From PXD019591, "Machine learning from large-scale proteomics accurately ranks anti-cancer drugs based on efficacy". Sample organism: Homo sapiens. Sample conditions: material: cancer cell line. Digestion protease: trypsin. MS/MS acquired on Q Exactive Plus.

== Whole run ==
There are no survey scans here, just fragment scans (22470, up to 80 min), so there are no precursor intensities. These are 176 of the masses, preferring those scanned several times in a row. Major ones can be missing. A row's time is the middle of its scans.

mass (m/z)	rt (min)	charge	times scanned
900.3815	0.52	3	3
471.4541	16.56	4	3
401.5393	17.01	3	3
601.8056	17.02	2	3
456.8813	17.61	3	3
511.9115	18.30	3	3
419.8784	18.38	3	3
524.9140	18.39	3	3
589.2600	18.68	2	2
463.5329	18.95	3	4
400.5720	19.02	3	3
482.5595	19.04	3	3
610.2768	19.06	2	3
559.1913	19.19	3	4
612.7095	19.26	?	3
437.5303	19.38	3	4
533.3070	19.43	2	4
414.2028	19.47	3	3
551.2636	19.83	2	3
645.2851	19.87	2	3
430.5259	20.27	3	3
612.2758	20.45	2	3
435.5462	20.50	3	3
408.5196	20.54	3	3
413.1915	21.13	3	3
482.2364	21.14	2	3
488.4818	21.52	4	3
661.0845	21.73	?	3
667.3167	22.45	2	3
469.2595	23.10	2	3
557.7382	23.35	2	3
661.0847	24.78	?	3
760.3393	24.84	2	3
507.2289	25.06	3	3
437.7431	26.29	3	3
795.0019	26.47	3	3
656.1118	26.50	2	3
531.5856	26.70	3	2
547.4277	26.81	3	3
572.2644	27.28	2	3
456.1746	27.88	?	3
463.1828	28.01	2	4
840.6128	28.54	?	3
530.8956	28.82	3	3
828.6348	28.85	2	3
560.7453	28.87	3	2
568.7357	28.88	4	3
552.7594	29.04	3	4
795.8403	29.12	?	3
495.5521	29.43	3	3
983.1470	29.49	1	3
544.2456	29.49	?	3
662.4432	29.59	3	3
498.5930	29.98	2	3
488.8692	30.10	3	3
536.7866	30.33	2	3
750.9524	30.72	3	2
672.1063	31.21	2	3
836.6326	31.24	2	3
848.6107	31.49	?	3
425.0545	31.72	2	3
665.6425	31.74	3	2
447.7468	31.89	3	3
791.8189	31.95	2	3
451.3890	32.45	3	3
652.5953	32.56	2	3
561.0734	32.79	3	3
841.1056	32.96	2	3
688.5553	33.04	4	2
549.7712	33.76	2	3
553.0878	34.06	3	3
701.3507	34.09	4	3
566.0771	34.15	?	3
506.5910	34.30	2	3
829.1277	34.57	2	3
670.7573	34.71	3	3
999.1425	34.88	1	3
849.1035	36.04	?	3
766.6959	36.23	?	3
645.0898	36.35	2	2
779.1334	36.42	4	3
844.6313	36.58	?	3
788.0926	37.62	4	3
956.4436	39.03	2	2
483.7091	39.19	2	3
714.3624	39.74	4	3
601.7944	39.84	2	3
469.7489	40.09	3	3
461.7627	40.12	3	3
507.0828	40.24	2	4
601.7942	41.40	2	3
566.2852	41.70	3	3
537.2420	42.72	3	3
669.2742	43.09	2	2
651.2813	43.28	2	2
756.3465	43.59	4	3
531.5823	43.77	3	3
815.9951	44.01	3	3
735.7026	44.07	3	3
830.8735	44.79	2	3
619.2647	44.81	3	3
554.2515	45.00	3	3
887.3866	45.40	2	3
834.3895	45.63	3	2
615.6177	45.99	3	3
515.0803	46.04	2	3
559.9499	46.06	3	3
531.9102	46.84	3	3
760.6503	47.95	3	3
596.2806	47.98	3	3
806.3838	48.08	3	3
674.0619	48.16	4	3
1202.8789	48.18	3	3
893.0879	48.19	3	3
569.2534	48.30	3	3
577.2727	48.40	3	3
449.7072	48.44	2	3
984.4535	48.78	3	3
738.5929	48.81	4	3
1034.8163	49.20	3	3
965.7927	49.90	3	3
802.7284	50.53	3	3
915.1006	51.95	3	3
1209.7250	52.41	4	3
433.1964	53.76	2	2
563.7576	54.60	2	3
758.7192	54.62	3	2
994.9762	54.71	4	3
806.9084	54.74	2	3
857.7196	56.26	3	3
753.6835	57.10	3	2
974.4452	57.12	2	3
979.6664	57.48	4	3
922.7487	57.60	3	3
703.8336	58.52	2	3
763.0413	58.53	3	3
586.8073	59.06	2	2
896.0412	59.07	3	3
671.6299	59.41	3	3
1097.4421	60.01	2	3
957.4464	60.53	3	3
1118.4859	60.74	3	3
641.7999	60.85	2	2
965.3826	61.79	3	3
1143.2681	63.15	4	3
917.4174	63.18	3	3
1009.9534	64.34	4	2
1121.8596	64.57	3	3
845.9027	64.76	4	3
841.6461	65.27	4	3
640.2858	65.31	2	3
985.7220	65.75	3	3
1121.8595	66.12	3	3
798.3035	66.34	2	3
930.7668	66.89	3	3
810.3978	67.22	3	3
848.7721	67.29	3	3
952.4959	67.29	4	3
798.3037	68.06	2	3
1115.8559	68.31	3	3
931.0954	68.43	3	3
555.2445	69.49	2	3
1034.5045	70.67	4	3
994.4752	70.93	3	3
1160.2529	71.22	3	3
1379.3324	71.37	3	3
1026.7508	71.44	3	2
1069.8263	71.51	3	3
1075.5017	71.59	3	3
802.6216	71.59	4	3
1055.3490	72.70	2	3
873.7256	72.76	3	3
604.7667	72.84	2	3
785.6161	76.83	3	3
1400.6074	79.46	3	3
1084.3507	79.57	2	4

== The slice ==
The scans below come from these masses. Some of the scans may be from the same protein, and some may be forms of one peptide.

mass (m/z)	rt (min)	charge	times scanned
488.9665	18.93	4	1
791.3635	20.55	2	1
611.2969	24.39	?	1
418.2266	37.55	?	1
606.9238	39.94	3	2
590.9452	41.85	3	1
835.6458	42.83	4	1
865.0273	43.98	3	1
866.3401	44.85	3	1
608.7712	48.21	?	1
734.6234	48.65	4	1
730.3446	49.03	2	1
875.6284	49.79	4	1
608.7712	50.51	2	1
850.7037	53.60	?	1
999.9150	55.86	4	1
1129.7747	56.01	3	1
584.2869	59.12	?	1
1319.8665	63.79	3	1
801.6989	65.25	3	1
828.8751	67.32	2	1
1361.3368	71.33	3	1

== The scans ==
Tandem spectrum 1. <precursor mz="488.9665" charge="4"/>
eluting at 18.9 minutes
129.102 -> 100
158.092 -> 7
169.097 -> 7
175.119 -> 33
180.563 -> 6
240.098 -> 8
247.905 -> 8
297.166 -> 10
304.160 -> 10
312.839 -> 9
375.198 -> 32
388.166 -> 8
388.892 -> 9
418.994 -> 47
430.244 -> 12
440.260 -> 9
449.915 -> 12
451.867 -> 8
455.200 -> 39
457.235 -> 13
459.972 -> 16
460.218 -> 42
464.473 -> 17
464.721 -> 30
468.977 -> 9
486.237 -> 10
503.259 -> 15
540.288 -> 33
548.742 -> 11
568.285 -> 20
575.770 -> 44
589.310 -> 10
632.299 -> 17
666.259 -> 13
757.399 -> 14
Assigned peaks: {"175.119": "y1", "304.160": "y2", "375.198": "y3", "503.259": "y4", "632.299": "y5", "575.770": "y10²⁺", "666.259": "b5", "158.092": "y1-NH3", "455.200": "b4-H3PO4", "568.285": "b5-H3PO4", "464.473": "prec-H3PO4⁴⁺", "464.721": "prec-H3PO4⁴⁺ 13C"}
Top candidate: RDS(+79.97)NLHSSTDKEQAER - 0.99

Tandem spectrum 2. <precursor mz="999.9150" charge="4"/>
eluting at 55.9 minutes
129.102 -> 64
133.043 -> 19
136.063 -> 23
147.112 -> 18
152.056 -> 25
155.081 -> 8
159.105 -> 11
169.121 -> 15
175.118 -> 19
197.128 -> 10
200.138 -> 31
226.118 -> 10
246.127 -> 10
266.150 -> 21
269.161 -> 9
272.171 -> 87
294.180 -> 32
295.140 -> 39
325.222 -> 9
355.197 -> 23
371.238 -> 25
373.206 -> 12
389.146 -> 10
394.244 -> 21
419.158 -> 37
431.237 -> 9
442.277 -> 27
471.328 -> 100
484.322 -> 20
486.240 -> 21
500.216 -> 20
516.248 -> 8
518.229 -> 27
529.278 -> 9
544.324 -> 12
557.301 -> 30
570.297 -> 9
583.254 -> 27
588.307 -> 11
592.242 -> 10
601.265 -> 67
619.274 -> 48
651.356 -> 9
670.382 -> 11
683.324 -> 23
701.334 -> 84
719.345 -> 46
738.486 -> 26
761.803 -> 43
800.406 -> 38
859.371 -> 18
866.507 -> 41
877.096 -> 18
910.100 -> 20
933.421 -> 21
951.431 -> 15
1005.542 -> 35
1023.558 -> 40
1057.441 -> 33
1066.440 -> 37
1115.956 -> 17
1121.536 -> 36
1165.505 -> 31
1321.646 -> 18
Assigned peaks: {"147.112": "y1", "294.180": "y2", "431.237": "y3", "544.324": "y4", "933.421": "y7", "200.138": "b2", "592.242": "b5", "1115.956": "b19²⁺", "1165.505": "b20²⁺", "129.102": "y1-H2O", "269.161": "b3-H3PO4", "133.043": "Imm-C(cam)"}
Top candidate: AKS(+79.97)PQPPVEEEDEHFDDTVVC(+57.02)LDTY(+79.97)NC(+57.02)DLHFK selected as M+2 - 0.80; else AKS(+79.97)PQPPVEEEDEHFDDTVVC(+57.02)LDT(+79.97)YNC(+57.02)DLHFK selected as M+2 - 0.10
Same sequence; the site is what is uncertain.

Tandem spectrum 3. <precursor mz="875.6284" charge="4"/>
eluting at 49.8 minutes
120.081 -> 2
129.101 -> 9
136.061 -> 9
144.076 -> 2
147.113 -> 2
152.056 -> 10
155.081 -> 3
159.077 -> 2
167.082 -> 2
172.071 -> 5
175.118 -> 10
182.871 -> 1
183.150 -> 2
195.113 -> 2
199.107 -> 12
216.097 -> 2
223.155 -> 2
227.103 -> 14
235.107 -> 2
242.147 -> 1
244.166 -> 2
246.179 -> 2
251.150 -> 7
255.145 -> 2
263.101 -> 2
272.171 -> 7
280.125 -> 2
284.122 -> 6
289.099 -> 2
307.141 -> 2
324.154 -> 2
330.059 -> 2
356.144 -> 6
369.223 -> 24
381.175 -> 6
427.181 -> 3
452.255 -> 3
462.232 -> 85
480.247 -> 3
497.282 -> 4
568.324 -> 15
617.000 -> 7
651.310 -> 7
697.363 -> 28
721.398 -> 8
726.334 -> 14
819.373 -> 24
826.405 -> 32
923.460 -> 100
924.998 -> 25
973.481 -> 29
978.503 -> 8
Assigned peaks: {"175.118": "y1", "272.171": "y2", "369.223": "y3", "497.282": "y4", "568.324": "y5", "697.363": "y6", "826.405": "y7", "923.460": "y8", "462.232": "y8²⁺", "159.077": "b2", "255.145": "y2-NH3", "155.081": "int. PG", "195.113": "int. PP", "199.107": "int. EP-CO", "227.103": "int. EP", "284.122": "int. PEG", "324.154": "int. PPE", "356.144": "int. PEE", "381.175": "int. GPPE", "427.181": "int. PEEA", "480.247": "int. PPEGV"}
Top candidate: GTEPS(+79.97)PGGT(+79.97)PQPSRPVS(+79.97)PAGPPEGVPEEAQPPR - 0.45; else GTEPS(+79.97)PGGTPQPS(+79.97)RPVS(+79.97)PAGPPEGVPEEAQPPR - 0.20; else GTEPS(+79.97)PGGT(+79.97)PQPS(+79.97)RPVSPAGPPEGVPEEAQPPR - 0.05
Same sequence; the site is what is uncertain.

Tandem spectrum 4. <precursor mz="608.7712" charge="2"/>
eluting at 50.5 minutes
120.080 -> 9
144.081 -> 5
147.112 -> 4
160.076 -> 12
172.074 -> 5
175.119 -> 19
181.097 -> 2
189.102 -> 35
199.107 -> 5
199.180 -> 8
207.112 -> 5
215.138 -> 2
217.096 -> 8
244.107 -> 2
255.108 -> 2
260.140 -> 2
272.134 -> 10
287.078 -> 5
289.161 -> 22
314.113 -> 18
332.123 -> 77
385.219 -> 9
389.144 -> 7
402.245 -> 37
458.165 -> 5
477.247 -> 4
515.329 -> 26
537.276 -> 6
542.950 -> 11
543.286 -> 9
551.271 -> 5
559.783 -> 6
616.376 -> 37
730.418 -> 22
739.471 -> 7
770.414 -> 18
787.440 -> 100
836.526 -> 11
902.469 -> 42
Assigned peaks: {"175.119": "y1", "289.161": "y2", "402.245": "y3", "515.329": "y4", "616.376": "y5", "730.418": "y6", "787.440": "y7", "902.469": "y8", "272.134": "y2-NH3", "385.219": "y3-NH3", "770.414": "y7-NH3", "217.096": "b2-H3PO4", "332.123": "b3-H3PO4", "389.144": "b4-H3PO4", "287.078": "a2", "559.783": "prec-H3PO4²⁺", "215.138": "int. TL", "120.080": "Imm-F"}
Top candidate: S(+79.97)FDGNTLLNR - 0.99

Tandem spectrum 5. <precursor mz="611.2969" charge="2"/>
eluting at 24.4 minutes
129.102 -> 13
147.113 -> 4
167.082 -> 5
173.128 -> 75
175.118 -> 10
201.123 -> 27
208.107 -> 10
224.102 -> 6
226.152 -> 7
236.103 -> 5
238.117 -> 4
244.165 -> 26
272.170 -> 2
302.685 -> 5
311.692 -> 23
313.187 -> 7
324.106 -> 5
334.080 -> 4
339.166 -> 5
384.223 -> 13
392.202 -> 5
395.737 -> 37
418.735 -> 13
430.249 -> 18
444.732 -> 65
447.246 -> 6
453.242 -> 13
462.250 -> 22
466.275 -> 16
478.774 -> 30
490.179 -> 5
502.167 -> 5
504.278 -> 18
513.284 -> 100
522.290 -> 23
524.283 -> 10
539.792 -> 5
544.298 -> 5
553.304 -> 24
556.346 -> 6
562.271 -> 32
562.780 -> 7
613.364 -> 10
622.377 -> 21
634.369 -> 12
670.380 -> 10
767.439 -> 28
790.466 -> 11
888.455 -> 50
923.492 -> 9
Assigned peaks: {"147.113": "y1", "244.165": "y2", "556.346": "y5", "613.364": "y6", "670.380": "y7", "767.439": "y8", "384.223": "y8²⁺", "201.123": "b2", "129.102": "y1-H2O", "226.152": "y2-H2O", "418.735": "y9-H3PO4²⁺", "923.492": "y10-H3PO4", "462.250": "y10-H3PO4²⁺", "173.128": "a2", "313.187": "int. PSK", "524.283": "int. PGGPSK"}
Top candidate: SLSS(+79.97)PGGPSKPK - 0.95

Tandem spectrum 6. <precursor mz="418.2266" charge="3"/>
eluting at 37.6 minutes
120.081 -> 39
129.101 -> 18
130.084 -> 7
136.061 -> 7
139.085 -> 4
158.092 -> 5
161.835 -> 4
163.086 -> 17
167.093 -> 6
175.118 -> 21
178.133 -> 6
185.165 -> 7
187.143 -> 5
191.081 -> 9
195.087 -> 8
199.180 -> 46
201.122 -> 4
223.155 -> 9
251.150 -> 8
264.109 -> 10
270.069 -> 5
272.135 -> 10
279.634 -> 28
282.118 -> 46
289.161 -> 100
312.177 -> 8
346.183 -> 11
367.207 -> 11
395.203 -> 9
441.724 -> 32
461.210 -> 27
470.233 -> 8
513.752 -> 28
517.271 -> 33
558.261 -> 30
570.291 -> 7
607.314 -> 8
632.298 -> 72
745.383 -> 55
Assigned peaks: {"175.118": "y1", "289.161": "y2", "517.271": "y4", "632.298": "y5", "745.383": "y6", "441.724": "y7²⁺", "470.233": "y8²⁺", "513.752": "y9²⁺", "570.291": "y10²⁺", "158.092": "y1-NH3", "272.135": "y2-NH3", "199.180": "a2", "167.093": "int. GH-CO", "195.087": "int. GH", "201.122": "int. IS", "223.155": "int. HI-CO", "251.150": "int. HI", "264.109": "int. SGH-H2O", "282.118": "int. SGH", "395.203": "int. ISGH"}
Top candidate: IISGHIDLDNR - 0.99

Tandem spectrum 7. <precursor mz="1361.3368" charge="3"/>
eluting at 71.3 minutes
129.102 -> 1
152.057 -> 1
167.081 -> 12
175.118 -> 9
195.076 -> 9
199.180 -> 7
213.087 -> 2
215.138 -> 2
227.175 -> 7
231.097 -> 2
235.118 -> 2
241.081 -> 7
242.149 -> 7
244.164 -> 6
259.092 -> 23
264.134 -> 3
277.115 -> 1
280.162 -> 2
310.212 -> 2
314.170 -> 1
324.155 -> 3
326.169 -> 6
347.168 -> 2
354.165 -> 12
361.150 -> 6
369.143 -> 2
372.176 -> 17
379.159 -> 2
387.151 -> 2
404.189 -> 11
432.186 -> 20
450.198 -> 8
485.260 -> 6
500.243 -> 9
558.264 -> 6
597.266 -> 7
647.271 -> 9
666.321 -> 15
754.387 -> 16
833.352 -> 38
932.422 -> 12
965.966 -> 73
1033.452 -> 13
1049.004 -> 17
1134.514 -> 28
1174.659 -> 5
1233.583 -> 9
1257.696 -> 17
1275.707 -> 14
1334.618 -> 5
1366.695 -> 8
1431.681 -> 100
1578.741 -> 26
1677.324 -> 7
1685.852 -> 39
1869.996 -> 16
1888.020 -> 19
Assigned peaks: {"175.118": "y1", "404.189": "y3", "647.271": "y5", "833.352": "y6", "932.422": "y7", "1134.514": "y9", "1233.583": "y10", "1334.618": "y11", "1431.681": "y12", "1578.741": "y13", "965.966": "y17²⁺", "259.092": "b2", "372.176": "b3", "485.260": "b4", "1366.695": "b12", "1888.020": "b17", "1049.004": "y19-H3PO4²⁺", "241.081": "b2-H2O", "354.165": "b3-H2O", "1869.996": "b17-H2O", "231.097": "a2", "199.180": "int. IL-CO", "215.138": "int. LT", "227.175": "int. IL", "235.118": "int. PH", "242.149": "int. LQ", "324.155": "int. PPE", "558.264": "int. PPEPH"}
Top candidate: EEILQPPEPHPVPPILTPS(+79.97)PPSAFPTVTTVWQDNDR - 0.90

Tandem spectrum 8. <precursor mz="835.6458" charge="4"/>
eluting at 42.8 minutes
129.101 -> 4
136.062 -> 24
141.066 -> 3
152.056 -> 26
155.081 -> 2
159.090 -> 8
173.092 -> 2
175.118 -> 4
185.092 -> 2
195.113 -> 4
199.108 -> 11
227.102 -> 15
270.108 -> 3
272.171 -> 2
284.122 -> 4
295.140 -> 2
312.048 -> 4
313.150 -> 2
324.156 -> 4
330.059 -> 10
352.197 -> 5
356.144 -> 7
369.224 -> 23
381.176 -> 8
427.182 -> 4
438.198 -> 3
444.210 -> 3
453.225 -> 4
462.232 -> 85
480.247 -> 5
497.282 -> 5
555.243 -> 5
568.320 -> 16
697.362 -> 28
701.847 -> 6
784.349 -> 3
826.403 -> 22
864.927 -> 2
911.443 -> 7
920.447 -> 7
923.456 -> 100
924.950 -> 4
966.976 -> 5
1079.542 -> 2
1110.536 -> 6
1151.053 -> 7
Assigned peaks: {"175.118": "y1", "272.171": "y2", "369.224": "y3", "497.282": "y4", "568.320": "y5", "697.362": "y6", "826.403": "y7", "923.456": "y8", "462.232": "y8²⁺", "1079.542": "y10", "701.847": "y13²⁺", "784.349": "b9", "352.197": "y3-NH3", "453.225": "y8-H2O²⁺", "141.066": "b2-H2O", "270.108": "b3-H2O", "920.447": "b20-H3PO4²⁺", "1110.536": "b24-H3PO4²⁺", "155.081": "int. PG", "185.092": "int. PS", "195.113": "int. PP", "199.108": "int. TP", "227.102": "int. EP", "284.122": "int. PEG", "295.140": "int. QPS-H2O", "313.150": "int. QPS", "324.156": "int. PPE", "356.144": "int. PEE", "381.176": "int. GPPE", "427.182": "int. PEEA", "480.247": "int. PPEGV", "555.243": "int. PEEAQ"}
Top candidate: GTEPSPGGTPQPSRPVS(+79.97)PAGPPEGVPEEAQPPR - 0.70; else GTEPSPGGTPQPS(+79.97)RPVSPAGPPEGVPEEAQPPR - 0.10; else GTEPS(+79.97)PGGTPQPSRPVSPAGPPEGVPEEAQPPR - 0.05
Same sequence; the site is what is uncertain.

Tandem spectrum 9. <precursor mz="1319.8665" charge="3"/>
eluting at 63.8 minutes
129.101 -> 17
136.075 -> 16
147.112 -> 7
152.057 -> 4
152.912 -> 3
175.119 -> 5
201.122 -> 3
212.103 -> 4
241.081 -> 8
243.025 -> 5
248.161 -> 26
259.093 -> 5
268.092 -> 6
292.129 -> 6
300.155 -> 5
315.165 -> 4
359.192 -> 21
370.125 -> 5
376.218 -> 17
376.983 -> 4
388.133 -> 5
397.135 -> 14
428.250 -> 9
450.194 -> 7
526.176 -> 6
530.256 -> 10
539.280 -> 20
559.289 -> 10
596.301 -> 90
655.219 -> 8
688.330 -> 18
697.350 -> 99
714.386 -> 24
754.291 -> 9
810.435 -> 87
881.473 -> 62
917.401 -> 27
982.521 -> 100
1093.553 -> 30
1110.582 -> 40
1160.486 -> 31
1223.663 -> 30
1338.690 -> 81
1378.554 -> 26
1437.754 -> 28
Assigned peaks: {"147.112": "y1", "248.161": "y2", "376.218": "y3", "539.280": "y4", "596.301": "y5", "697.350": "y6", "810.435": "y7", "881.473": "y8", "982.521": "y9", "1110.582": "y10", "1223.663": "y11", "1338.690": "y12", "1437.754": "y13", "315.165": "b3", "428.250": "b4", "559.289": "b5", "688.330": "b6", "917.401": "b8", "1160.486": "b10", "1378.554": "b12", "129.101": "y1-H2O", "359.192": "y3-NH3", "1093.553": "y10-NH3", "450.194": "b8-H2O²⁺", "241.081": "int. EE-H2O", "259.093": "int. EE", "292.129": "int. YQ", "300.155": "int. GEL", "370.125": "int. EEE-H2O", "388.133": "int. EEE", "136.075": "Imm-Y"}
Top candidate: KGELMENDQDAM(+15.99)EYS(+79.97)S(+79.97)EEEEVDLQTALTGYQTK - 0.50; else KGELMENDQDAM(+15.99)EY(+79.97)S(+79.97)SEEEEVDLQTALTGYQTK - 0.25; else KGELMENDQDAM(+15.99)EY(+79.97)SS(+79.97)EEEEVDLQTALTGYQTK - 0.25
Same sequence; the site is what is uncertain.

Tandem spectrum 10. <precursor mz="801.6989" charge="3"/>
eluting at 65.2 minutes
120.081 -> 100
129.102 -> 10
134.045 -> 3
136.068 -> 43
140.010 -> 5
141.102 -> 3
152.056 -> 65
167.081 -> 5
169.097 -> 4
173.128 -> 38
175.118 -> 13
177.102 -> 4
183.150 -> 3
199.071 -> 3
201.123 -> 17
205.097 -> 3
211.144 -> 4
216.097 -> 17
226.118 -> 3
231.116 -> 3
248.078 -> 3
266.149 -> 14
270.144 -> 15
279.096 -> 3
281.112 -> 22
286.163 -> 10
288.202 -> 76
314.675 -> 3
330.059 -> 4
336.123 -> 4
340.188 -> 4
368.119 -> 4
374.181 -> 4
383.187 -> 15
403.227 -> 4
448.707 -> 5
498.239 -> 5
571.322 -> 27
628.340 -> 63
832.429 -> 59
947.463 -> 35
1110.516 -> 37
Assigned peaks: {"175.118": "y1", "288.202": "y2", "403.227": "y3", "571.322": "y5", "286.163": "y5²⁺", "628.340": "y6", "314.675": "y6²⁺", "832.429": "y8", "947.463": "y9", "1110.516": "y10", "201.123": "b2", "368.119": "b3", "270.144": "b3-H3PO4", "173.128": "a2", "141.102": "int. PA-CO", "169.097": "int. PA", "177.102": "int. GF-CO", "205.097": "int. GF", "226.118": "int. GPA", "231.116": "int. MV", "279.096": "int. YD", "120.081": "Imm-F"}
Top candidate: SLS(+79.97)PVFNHTMVYDGFGPADLR - 0.95

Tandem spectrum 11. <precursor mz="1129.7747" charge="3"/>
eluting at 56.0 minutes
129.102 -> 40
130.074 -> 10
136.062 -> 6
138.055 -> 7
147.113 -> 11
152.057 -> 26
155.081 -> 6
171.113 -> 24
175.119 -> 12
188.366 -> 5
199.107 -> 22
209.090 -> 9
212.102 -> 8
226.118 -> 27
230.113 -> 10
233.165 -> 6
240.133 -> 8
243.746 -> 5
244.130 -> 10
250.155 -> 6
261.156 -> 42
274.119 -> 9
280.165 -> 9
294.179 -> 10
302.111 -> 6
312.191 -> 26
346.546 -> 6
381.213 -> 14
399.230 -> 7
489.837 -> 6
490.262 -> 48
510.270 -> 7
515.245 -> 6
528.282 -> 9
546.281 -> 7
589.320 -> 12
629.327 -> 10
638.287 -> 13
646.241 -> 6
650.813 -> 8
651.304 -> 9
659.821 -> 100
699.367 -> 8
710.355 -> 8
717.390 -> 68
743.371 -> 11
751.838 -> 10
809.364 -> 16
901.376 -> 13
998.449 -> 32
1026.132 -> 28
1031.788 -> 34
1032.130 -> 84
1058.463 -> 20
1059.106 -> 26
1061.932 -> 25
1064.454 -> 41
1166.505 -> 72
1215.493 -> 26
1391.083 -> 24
Assigned peaks: {"147.113": "y1", "261.156": "y2", "490.262": "y4", "717.390": "y7", "659.821": "y12²⁺", "199.107": "b2", "312.191": "b3", "638.287": "b11²⁺", "129.102": "y1-H2O", "244.130": "y2-NH3", "650.813": "y12-H2O²⁺", "651.304": "y12-NH3²⁺", "751.838": "y14-H3PO4²⁺", "809.364": "y15-H3PO4²⁺", "294.179": "b3-H2O", "381.213": "b4-H2O", "528.282": "b5-H2O", "629.327": "b6-H2O", "743.371": "b7-H2O", "546.281": "b10-NH3²⁺", "171.113": "a2", "212.102": "int. NP", "230.113": "int. TQ"}
Top candidate: TPLSFTNPLHS(+79.97)DDS(+79.97)DS(+79.97)DERNSDGAVTQNK - 0.30; else TPLSFTNPLHS(+79.97)DDS(+79.97)DSDERNS(+79.97)DGAVTQNK - 0.20; else TPLSFT(+79.97)NPLHS(+79.97)DDSDS(+79.97)DERNSDGAVTQNK - 0.05; else TPLSFT(+79.97)NPLHSDDS(+79.97)DS(+79.97)DERNSDGAVTQNK - 0.05
Same sequence; the site is what is uncertain.

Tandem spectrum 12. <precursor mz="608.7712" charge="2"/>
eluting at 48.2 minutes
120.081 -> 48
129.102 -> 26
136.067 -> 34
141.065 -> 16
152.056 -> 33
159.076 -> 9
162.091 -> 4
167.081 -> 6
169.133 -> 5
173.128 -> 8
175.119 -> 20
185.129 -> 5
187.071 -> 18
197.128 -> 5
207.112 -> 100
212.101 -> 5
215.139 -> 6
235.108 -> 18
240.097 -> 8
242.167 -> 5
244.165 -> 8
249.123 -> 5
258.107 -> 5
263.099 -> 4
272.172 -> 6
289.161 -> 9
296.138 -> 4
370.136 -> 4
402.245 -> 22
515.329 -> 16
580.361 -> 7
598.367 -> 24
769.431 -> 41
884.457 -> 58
Same precursor as scan 4, but 2 min earlier. A modification may sit on another residue here, which would move the fragments between the two sites. The peaks in common include scan 4's y1, y2, y3 and y4.
Assigned peaks: {"175.119": "y1", "289.161": "y2", "402.245": "y3", "515.329": "y4", "235.108": "b2", "598.367": "y5-H3PO4", "769.431": "y7-H3PO4", "884.457": "y8-H3PO4", "207.112": "a2", "120.081": "Imm-F"}
Top candidate: SFDGNT(+79.97)LLNR - 0.99

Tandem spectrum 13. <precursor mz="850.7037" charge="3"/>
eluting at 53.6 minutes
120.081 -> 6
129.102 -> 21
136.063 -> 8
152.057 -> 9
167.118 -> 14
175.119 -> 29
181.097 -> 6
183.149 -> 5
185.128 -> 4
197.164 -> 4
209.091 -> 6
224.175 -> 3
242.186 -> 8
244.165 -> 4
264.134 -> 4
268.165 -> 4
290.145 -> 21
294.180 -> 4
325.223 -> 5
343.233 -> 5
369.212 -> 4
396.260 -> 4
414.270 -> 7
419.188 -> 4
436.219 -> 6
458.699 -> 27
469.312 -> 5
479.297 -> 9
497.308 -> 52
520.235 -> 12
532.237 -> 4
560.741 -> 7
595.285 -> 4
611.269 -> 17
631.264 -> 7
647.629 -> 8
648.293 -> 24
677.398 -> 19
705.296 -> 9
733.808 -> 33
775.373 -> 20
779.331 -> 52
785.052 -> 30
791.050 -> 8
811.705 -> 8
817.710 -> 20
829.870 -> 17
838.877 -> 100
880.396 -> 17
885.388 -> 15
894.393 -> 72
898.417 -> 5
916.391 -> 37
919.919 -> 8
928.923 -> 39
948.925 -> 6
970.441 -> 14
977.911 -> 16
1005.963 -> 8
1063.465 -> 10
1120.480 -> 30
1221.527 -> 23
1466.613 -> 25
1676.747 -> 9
Assigned peaks: none made
Top candidate: none found

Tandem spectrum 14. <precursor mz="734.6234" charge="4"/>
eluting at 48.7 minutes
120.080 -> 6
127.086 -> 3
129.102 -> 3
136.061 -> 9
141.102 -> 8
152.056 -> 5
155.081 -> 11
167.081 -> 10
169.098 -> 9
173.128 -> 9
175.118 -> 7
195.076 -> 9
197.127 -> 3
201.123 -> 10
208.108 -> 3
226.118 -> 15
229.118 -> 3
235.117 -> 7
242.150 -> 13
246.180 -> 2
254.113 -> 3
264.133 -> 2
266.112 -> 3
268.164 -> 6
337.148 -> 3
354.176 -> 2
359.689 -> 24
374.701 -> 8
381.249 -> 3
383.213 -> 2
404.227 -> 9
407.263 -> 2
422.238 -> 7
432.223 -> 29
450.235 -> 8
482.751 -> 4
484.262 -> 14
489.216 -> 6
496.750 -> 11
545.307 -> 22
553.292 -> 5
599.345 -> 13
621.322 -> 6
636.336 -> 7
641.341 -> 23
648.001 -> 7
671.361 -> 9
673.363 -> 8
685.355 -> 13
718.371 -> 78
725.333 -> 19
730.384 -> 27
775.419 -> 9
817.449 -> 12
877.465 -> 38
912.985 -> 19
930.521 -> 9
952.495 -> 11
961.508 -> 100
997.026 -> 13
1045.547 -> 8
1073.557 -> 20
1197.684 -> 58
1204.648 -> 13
Assigned peaks: {"175.118": "y1", "383.213": "y3", "484.262": "y4", "621.322": "y5", "718.371": "y6", "359.689": "y6²⁺", "817.449": "y7", "930.521": "y8", "1197.684": "y11", "599.345": "y11²⁺", "775.419": "y14²⁺", "877.465": "y16²⁺", "912.985": "y17²⁺", "961.508": "y18²⁺", "641.341": "y18³⁺", "997.026": "y19²⁺", "1045.547": "y20²⁺", "952.495": "y18-H2O²⁺", "254.113": "b3-H3PO4", "450.235": "b5-H3PO4", "127.086": "int. GP-CO", "141.102": "int. PA-CO", "155.081": "int. GP", "169.098": "int. PA", "197.127": "int. PV", "226.118": "int. GPA", "235.117": "int. HP", "242.150": "int. LQ", "268.164": "int. PGL", "354.176": "int. QGPA", "381.249": "int. PGLL", "407.263": "int. PPVL", "120.080": "Imm-F"}
Top candidate: SS(+79.97)PPVLQGPAPAGFSQHPGLLVPHTHAR - 0.80; else S(+79.97)SPPVLQGPAPAGFSQHPGLLVPHTHAR - 0.15
Same sequence; the site is what is uncertain.

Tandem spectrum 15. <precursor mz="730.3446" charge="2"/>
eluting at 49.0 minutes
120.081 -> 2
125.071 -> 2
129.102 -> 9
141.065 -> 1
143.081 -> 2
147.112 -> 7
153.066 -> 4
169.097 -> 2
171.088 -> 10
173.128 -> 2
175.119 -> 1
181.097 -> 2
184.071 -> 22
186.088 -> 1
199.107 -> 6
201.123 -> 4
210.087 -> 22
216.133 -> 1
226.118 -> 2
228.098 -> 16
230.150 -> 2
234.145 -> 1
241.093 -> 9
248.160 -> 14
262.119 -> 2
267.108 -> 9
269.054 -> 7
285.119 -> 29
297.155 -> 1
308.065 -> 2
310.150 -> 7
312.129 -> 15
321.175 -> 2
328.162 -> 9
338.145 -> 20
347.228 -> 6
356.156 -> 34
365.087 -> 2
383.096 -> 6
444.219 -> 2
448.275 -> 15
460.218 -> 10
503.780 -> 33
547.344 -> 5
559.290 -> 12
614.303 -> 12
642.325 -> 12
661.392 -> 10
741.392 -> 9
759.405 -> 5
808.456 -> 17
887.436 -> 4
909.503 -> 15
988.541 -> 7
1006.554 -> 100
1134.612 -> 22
Assigned peaks: {"147.112": "y1", "248.160": "y2", "347.228": "y3", "448.275": "y4", "547.344": "y5", "661.392": "y6", "808.456": "y7", "909.503": "y8", "1006.554": "y9", "503.780": "y9²⁺", "1134.612": "y11", "269.054": "b2", "383.096": "b4", "129.102": "y1-H2O", "230.150": "y2-H2O", "988.541": "y9-H2O", "228.098": "b3-H3PO4", "308.065": "b3-H2O", "285.119": "b4-H3PO4", "365.087": "b4-H2O", "356.156": "b5-H3PO4", "169.097": "int. AP", "173.128": "int. VT-CO", "181.097": "int. PT-H2O", "186.088": "int. GGA", "199.107": "int. PT", "201.123": "int. VT", "226.118": "int. GAP", "262.119": "int. FN", "460.218": "int. PTFN", "559.290": "int. PTFNV", "120.081": "Imm-F"}
Top candidate: ST(+79.97)GGAPTFNVTVTK - 0.55; else S(+79.97)TGGAPTFNVTVTK - 0.45
Same sequence; the site is what is uncertain.

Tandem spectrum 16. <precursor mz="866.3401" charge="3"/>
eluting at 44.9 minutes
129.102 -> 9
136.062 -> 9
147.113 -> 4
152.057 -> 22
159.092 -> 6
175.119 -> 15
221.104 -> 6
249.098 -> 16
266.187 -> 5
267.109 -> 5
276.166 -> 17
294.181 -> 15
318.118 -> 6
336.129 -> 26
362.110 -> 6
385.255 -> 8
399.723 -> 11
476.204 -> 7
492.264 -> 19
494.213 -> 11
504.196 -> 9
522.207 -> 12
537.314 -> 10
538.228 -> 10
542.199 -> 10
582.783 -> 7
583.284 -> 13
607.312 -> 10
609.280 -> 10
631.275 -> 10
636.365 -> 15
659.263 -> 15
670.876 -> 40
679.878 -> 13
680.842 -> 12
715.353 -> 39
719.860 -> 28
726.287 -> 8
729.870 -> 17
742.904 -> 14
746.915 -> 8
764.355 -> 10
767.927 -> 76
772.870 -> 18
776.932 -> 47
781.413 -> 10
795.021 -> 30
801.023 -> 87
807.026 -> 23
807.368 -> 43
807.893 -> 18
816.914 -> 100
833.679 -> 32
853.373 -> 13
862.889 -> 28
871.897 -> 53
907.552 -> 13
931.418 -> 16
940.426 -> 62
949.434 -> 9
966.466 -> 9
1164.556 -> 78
Assigned peaks: {"175.119": "y1", "385.255": "y3", "399.723": "y6²⁺", "492.264": "y8²⁺", "607.312": "y10²⁺", "680.842": "y11²⁺", "249.098": "b2", "336.129": "b3", "522.207": "b4", "659.263": "b5", "781.413": "y6-NH3", "715.353": "y12-H3PO4²⁺", "772.870": "y13-H3PO4²⁺", "318.118": "b3-H2O", "504.196": "b4-H2O", "221.104": "a2", "494.213": "a4", "631.275": "a5", "833.679": "prec-H3PO4³⁺", "159.092": "Imm-W"}
Top candidate: (-17.03)-QHSWHES(+79.97)DS(+79.97)FTENAPC(+57.02)RPLR - 0.95

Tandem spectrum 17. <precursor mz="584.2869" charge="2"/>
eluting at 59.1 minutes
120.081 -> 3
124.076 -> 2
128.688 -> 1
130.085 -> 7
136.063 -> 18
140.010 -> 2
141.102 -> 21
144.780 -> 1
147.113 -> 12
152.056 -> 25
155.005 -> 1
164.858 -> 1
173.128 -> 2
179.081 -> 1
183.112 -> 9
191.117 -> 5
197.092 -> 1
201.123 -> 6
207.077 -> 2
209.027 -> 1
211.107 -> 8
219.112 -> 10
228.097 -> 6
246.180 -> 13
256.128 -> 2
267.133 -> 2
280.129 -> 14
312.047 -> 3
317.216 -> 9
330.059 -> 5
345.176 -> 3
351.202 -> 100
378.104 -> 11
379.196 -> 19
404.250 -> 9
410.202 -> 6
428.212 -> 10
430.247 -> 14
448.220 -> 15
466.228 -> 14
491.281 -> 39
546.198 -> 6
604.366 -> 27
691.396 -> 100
Assigned peaks: {"147.113": "y1", "246.180": "y2", "317.216": "y3", "404.250": "y4", "491.281": "y5", "604.366": "y6", "691.396": "y7", "211.107": "b2", "378.104": "b3", "130.085": "y1-NH3", "430.247": "y9-H3PO4²⁺", "280.129": "b3-H3PO4", "379.196": "b4-H3PO4", "466.228": "b5-H3PO4", "546.198": "b5-H2O", "183.112": "a2", "173.128": "int. SI-CO", "201.123": "int. SI", "345.176": "int. SSAV"}
Top candidate: (-17.03)-QVS(+79.97)VSISSAVK - 0.99

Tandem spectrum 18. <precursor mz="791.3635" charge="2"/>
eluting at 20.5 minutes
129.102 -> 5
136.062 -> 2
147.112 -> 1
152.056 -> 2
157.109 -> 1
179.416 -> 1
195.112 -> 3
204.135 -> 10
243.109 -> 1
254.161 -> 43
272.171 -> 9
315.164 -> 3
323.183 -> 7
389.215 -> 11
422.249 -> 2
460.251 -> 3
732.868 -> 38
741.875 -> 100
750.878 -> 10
Assigned peaks: {"147.112": "y1", "204.135": "y2", "389.215": "y4", "460.251": "y5", "254.161": "b2", "129.102": "y1-H2O", "315.164": "y3-NH3", "323.183": "b3-H3PO4", "422.249": "b4-H3PO4", "741.875": "prec-H3PO4²⁺", "243.109": "int. NQ"}
Top candidate: RPS(+79.97)VGSQSNQAGQGK selected as M+1 - 0.90

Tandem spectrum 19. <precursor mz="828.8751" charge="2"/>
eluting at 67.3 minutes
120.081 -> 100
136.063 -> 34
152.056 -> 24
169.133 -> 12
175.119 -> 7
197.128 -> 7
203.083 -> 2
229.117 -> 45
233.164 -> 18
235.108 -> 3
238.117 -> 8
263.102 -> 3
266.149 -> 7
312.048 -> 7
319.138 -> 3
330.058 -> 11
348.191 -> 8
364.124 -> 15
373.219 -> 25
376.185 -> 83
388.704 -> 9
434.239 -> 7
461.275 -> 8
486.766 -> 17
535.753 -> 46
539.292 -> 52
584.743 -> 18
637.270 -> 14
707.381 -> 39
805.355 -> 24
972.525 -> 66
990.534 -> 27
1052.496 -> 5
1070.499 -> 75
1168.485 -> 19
Assigned peaks: {"175.119": "y1", "373.219": "y3", "637.270": "y5", "805.355": "y7", "1168.485": "y10", "584.743": "y10²⁺", "229.117": "b2", "376.185": "b3", "539.292": "y5-H3PO4", "707.381": "y7-H3PO4", "1070.499": "y10-H3PO4", "535.753": "y10-H3PO4²⁺", "348.191": "a3", "169.133": "int. PV-CO", "197.128": "int. PV", "235.108": "int. DF-CO", "263.102": "int. DF", "266.149": "int. PAP", "364.124": "int. PVS(+79.97)", "120.081": "Imm-F"}
Top candidate: IDFIPVS(+79.97)PAPS(+79.97)PTR - 0.98

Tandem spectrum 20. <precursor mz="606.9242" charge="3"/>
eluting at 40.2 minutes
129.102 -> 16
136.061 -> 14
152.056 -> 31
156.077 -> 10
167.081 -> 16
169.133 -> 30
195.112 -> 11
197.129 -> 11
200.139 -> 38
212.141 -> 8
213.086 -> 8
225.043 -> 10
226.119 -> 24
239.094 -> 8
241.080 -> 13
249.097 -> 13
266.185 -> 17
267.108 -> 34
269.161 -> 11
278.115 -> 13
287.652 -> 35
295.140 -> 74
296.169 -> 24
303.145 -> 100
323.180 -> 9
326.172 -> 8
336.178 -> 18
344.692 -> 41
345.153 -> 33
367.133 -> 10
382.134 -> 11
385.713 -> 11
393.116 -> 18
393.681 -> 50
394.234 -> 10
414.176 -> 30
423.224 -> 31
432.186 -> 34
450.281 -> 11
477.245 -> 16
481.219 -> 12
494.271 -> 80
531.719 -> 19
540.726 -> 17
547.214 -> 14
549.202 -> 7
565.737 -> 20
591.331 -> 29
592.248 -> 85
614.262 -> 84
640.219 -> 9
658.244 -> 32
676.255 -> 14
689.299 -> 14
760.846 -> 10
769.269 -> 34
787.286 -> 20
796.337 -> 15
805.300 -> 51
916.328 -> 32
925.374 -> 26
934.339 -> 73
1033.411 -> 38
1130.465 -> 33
Assigned peaks: {"303.145": "y2", "432.186": "y3", "547.214": "y4", "676.255": "y5", "805.300": "y6", "934.339": "y7", "1033.411": "y8", "1130.465": "y9", "565.737": "y9²⁺", "614.262": "y10²⁺", "200.139": "b2", "367.133": "b3", "592.248": "b5", "689.299": "b6", "345.153": "b6²⁺", "393.681": "b7²⁺", "414.176": "y3-H2O", "658.244": "y5-H2O", "787.286": "y6-H2O", "916.328": "y7-H2O", "269.161": "b3-H3PO4", "494.271": "b5-H3PO4", "591.331": "b6-H3PO4", "296.169": "b6-H3PO4²⁺", "344.692": "b7-H3PO4²⁺", "169.133": "int. PV-CO", "195.112": "int. PP", "197.129": "int. PV", "226.119": "int. PQ", "249.097": "int. EH-H2O", "267.108": "int. EH", "326.172": "int. PVE", "382.134": "int. DEH", "393.116": "int. S(+79.97)PQ", "423.224": "int. PPVE"}
Top candidate: AKS(+79.97)PQPPVEEEDEHF - 0.99

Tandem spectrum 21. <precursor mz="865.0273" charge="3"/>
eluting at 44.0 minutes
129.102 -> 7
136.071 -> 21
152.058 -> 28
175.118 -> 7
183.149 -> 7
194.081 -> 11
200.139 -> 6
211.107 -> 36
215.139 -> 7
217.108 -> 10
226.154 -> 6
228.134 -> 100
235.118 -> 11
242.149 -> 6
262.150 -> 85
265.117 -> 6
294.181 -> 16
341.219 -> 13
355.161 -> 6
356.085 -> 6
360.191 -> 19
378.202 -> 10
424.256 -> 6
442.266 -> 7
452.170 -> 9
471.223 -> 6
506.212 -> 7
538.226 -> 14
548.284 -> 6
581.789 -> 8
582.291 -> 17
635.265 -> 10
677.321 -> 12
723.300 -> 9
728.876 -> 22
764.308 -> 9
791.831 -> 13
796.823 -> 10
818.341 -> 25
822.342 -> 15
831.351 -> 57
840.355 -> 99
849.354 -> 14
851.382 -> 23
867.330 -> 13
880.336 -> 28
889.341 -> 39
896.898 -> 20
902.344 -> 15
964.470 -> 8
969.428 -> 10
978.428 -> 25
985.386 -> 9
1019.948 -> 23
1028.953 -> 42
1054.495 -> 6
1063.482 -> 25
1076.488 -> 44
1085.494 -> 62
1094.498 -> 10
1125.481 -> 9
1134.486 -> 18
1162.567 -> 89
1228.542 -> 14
Assigned peaks: {"175.118": "y1", "262.150": "y2", "506.212": "y4", "635.265": "y5", "764.308": "y6", "228.134": "b2", "341.219": "b3", "442.266": "b4", "889.341": "y15-H3PO4²⁺", "1134.486": "y19-H3PO4²⁺", "211.107": "b2-NH3", "424.256": "b4-H2O", "200.139": "a2", "360.191": "int. LTY-H2O", "378.202": "int. LTY", "452.170": "int. PHGC(+57.02)", "677.321": "int. PHGC(+57.02)PK"}
Top candidate: VQLTYLPHGC(+57.02)PKTS(+79.97)S(+79.97)EEEDSR - 0.35; else VQLTYLPHGC(+57.02)PKT(+79.97)S(+79.97)SEEEDSR - 0.25; else VQLTYLPHGC(+57.02)PKT(+79.97)SS(+79.97)EEEDSR - 0.25
Same sequence; the site is what is uncertain.

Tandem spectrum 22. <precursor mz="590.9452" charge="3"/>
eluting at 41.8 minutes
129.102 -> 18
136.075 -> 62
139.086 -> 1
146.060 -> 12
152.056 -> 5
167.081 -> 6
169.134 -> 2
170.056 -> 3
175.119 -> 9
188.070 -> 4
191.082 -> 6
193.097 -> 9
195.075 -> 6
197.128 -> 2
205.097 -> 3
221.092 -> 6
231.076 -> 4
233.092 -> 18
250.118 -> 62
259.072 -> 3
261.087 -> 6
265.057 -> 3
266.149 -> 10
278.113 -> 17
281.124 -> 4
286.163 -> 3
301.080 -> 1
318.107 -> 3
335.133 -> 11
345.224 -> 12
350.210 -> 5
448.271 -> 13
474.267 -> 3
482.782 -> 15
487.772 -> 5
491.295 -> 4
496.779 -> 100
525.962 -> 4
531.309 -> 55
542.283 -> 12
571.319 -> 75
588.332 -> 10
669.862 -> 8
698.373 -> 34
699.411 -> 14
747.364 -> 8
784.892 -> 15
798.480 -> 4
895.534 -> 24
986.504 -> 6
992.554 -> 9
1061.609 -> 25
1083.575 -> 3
Assigned peaks: {"175.119": "y1", "345.224": "y3", "474.267": "y4", "571.319": "y5", "286.163": "y5²⁺", "699.411": "y6", "350.210": "y6²⁺", "798.480": "y7", "895.534": "y8", "448.271": "y8²⁺", "747.364": "y13²⁺", "278.113": "b2", "335.133": "b3", "482.782": "y9-H3PO4²⁺", "1061.609": "y10-H3PO4", "531.309": "y10-H3PO4²⁺", "588.332": "y11-H3PO4²⁺", "669.862": "y12-H3PO4²⁺", "698.373": "y13-H3PO4²⁺", "261.087": "b2-NH3", "318.107": "b3-NH3", "250.118": "a2", "169.134": "int. PV-CO", "193.097": "int. YG-CO", "197.128": "int. PV", "221.092": "int. YG", "265.057": "int. PS(+79.97)", "136.075": "Imm-Y"}
Top candidate: NYGYNPS(+79.97)PVKPEGLR - 0.99

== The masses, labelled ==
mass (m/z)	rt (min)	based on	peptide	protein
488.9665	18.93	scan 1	RDS(+79.97)NLHSSTDKEQAER	MAP7D3
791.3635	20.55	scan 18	RPS(+79.97)VGSQSNQAGQGK selected as M+1	PHF8
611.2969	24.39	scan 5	SLSS(+79.97)PGGPSKPK	ASPSCR1
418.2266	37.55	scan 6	IISGHIDLDNR	UFL1
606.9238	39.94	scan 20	AKS(+79.97)PQPPVEEEDEHF	HNRNPU
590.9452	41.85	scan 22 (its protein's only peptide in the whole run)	NYGYNPS(+79.97)PVKPEGLR	SETDB1 (rests on one peptide)
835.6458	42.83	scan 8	GTEPSPGGTPQPSRPVS(+79.97)PAGPPEGVPEEAQPPR (site uncertain)	BCL7C
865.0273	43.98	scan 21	VQLTYLPHGC(+57.02)PKTS(+79.97)S(+79.97)EEEDSR (site uncertain)	PPIP5K2
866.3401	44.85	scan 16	(-17.03)-QHSWHES(+79.97)DS(+79.97)FTENAPC(+57.02)RPLR	GPATCH2L
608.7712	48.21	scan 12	SFDGNT(+79.97)LLNR	PTPN12
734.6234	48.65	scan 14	SS(+79.97)PPVLQGPAPAGFSQHPGLLVPHTHAR (site uncertain)	SEC16A
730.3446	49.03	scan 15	ST(+79.97)GGAPTFNVTVTK (site uncertain)	PFN1
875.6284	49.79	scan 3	GTEPS(+79.97)PGGT(+79.97)PQPSRPVS(+79.97)PAGPPEGVPEEAQPPR (only a guess)	BCL7C, if the peptide is right
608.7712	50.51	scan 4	S(+79.97)FDGNTLLNR	PTPN12
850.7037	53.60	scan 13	unassigned	-
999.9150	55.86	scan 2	AKS(+79.97)PQPPVEEEDEHFDDTVVC(+57.02)LDTY(+79.97)NC(+57.02)DLHFK selected as M+2 (site uncertain)	HNRNPU
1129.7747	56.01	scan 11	TPLSFTNPLHS(+79.97)DDS(+79.97)DS(+79.97)DERNSDGAVTQNK (only a guess)	PTPN12, if the peptide is right
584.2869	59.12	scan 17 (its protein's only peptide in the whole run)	(-17.03)-QVS(+79.97)VSISSAVK	GPR183 (rests on one peptide)
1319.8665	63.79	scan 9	KGELMENDQDAM(+15.99)EYS(+79.97)S(+79.97)EEEEVDLQTALTGYQTK (site uncertain)	DDX46
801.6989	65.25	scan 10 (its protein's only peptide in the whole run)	SLS(+79.97)PVFNHTMVYDGFGPADLR	SYTL1 (rests on one peptide)
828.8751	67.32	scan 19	IDFIPVS(+79.97)PAPS(+79.97)PTR	PABIR1
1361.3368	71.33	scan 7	EEILQPPEPHPVPPILTPS(+79.97)PPSAFPTVTTVWQDNDR	PTPN12

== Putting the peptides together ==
- Scans 2 and 20: 2 peptides of Heterogeneous nuclear ribonucleoprotein U (HNRNPU, Q00839). These scans cover residues 269-300 of its 825 residues.
- Scans 4, 7 and 12: 2 peptides of Tyrosine-protein phosphatase non-receptor type 12 (PTPN12, Q05209). These scans cover residues 351-386 and 449-458 of its 780 residues. Scan 11 may belong here too.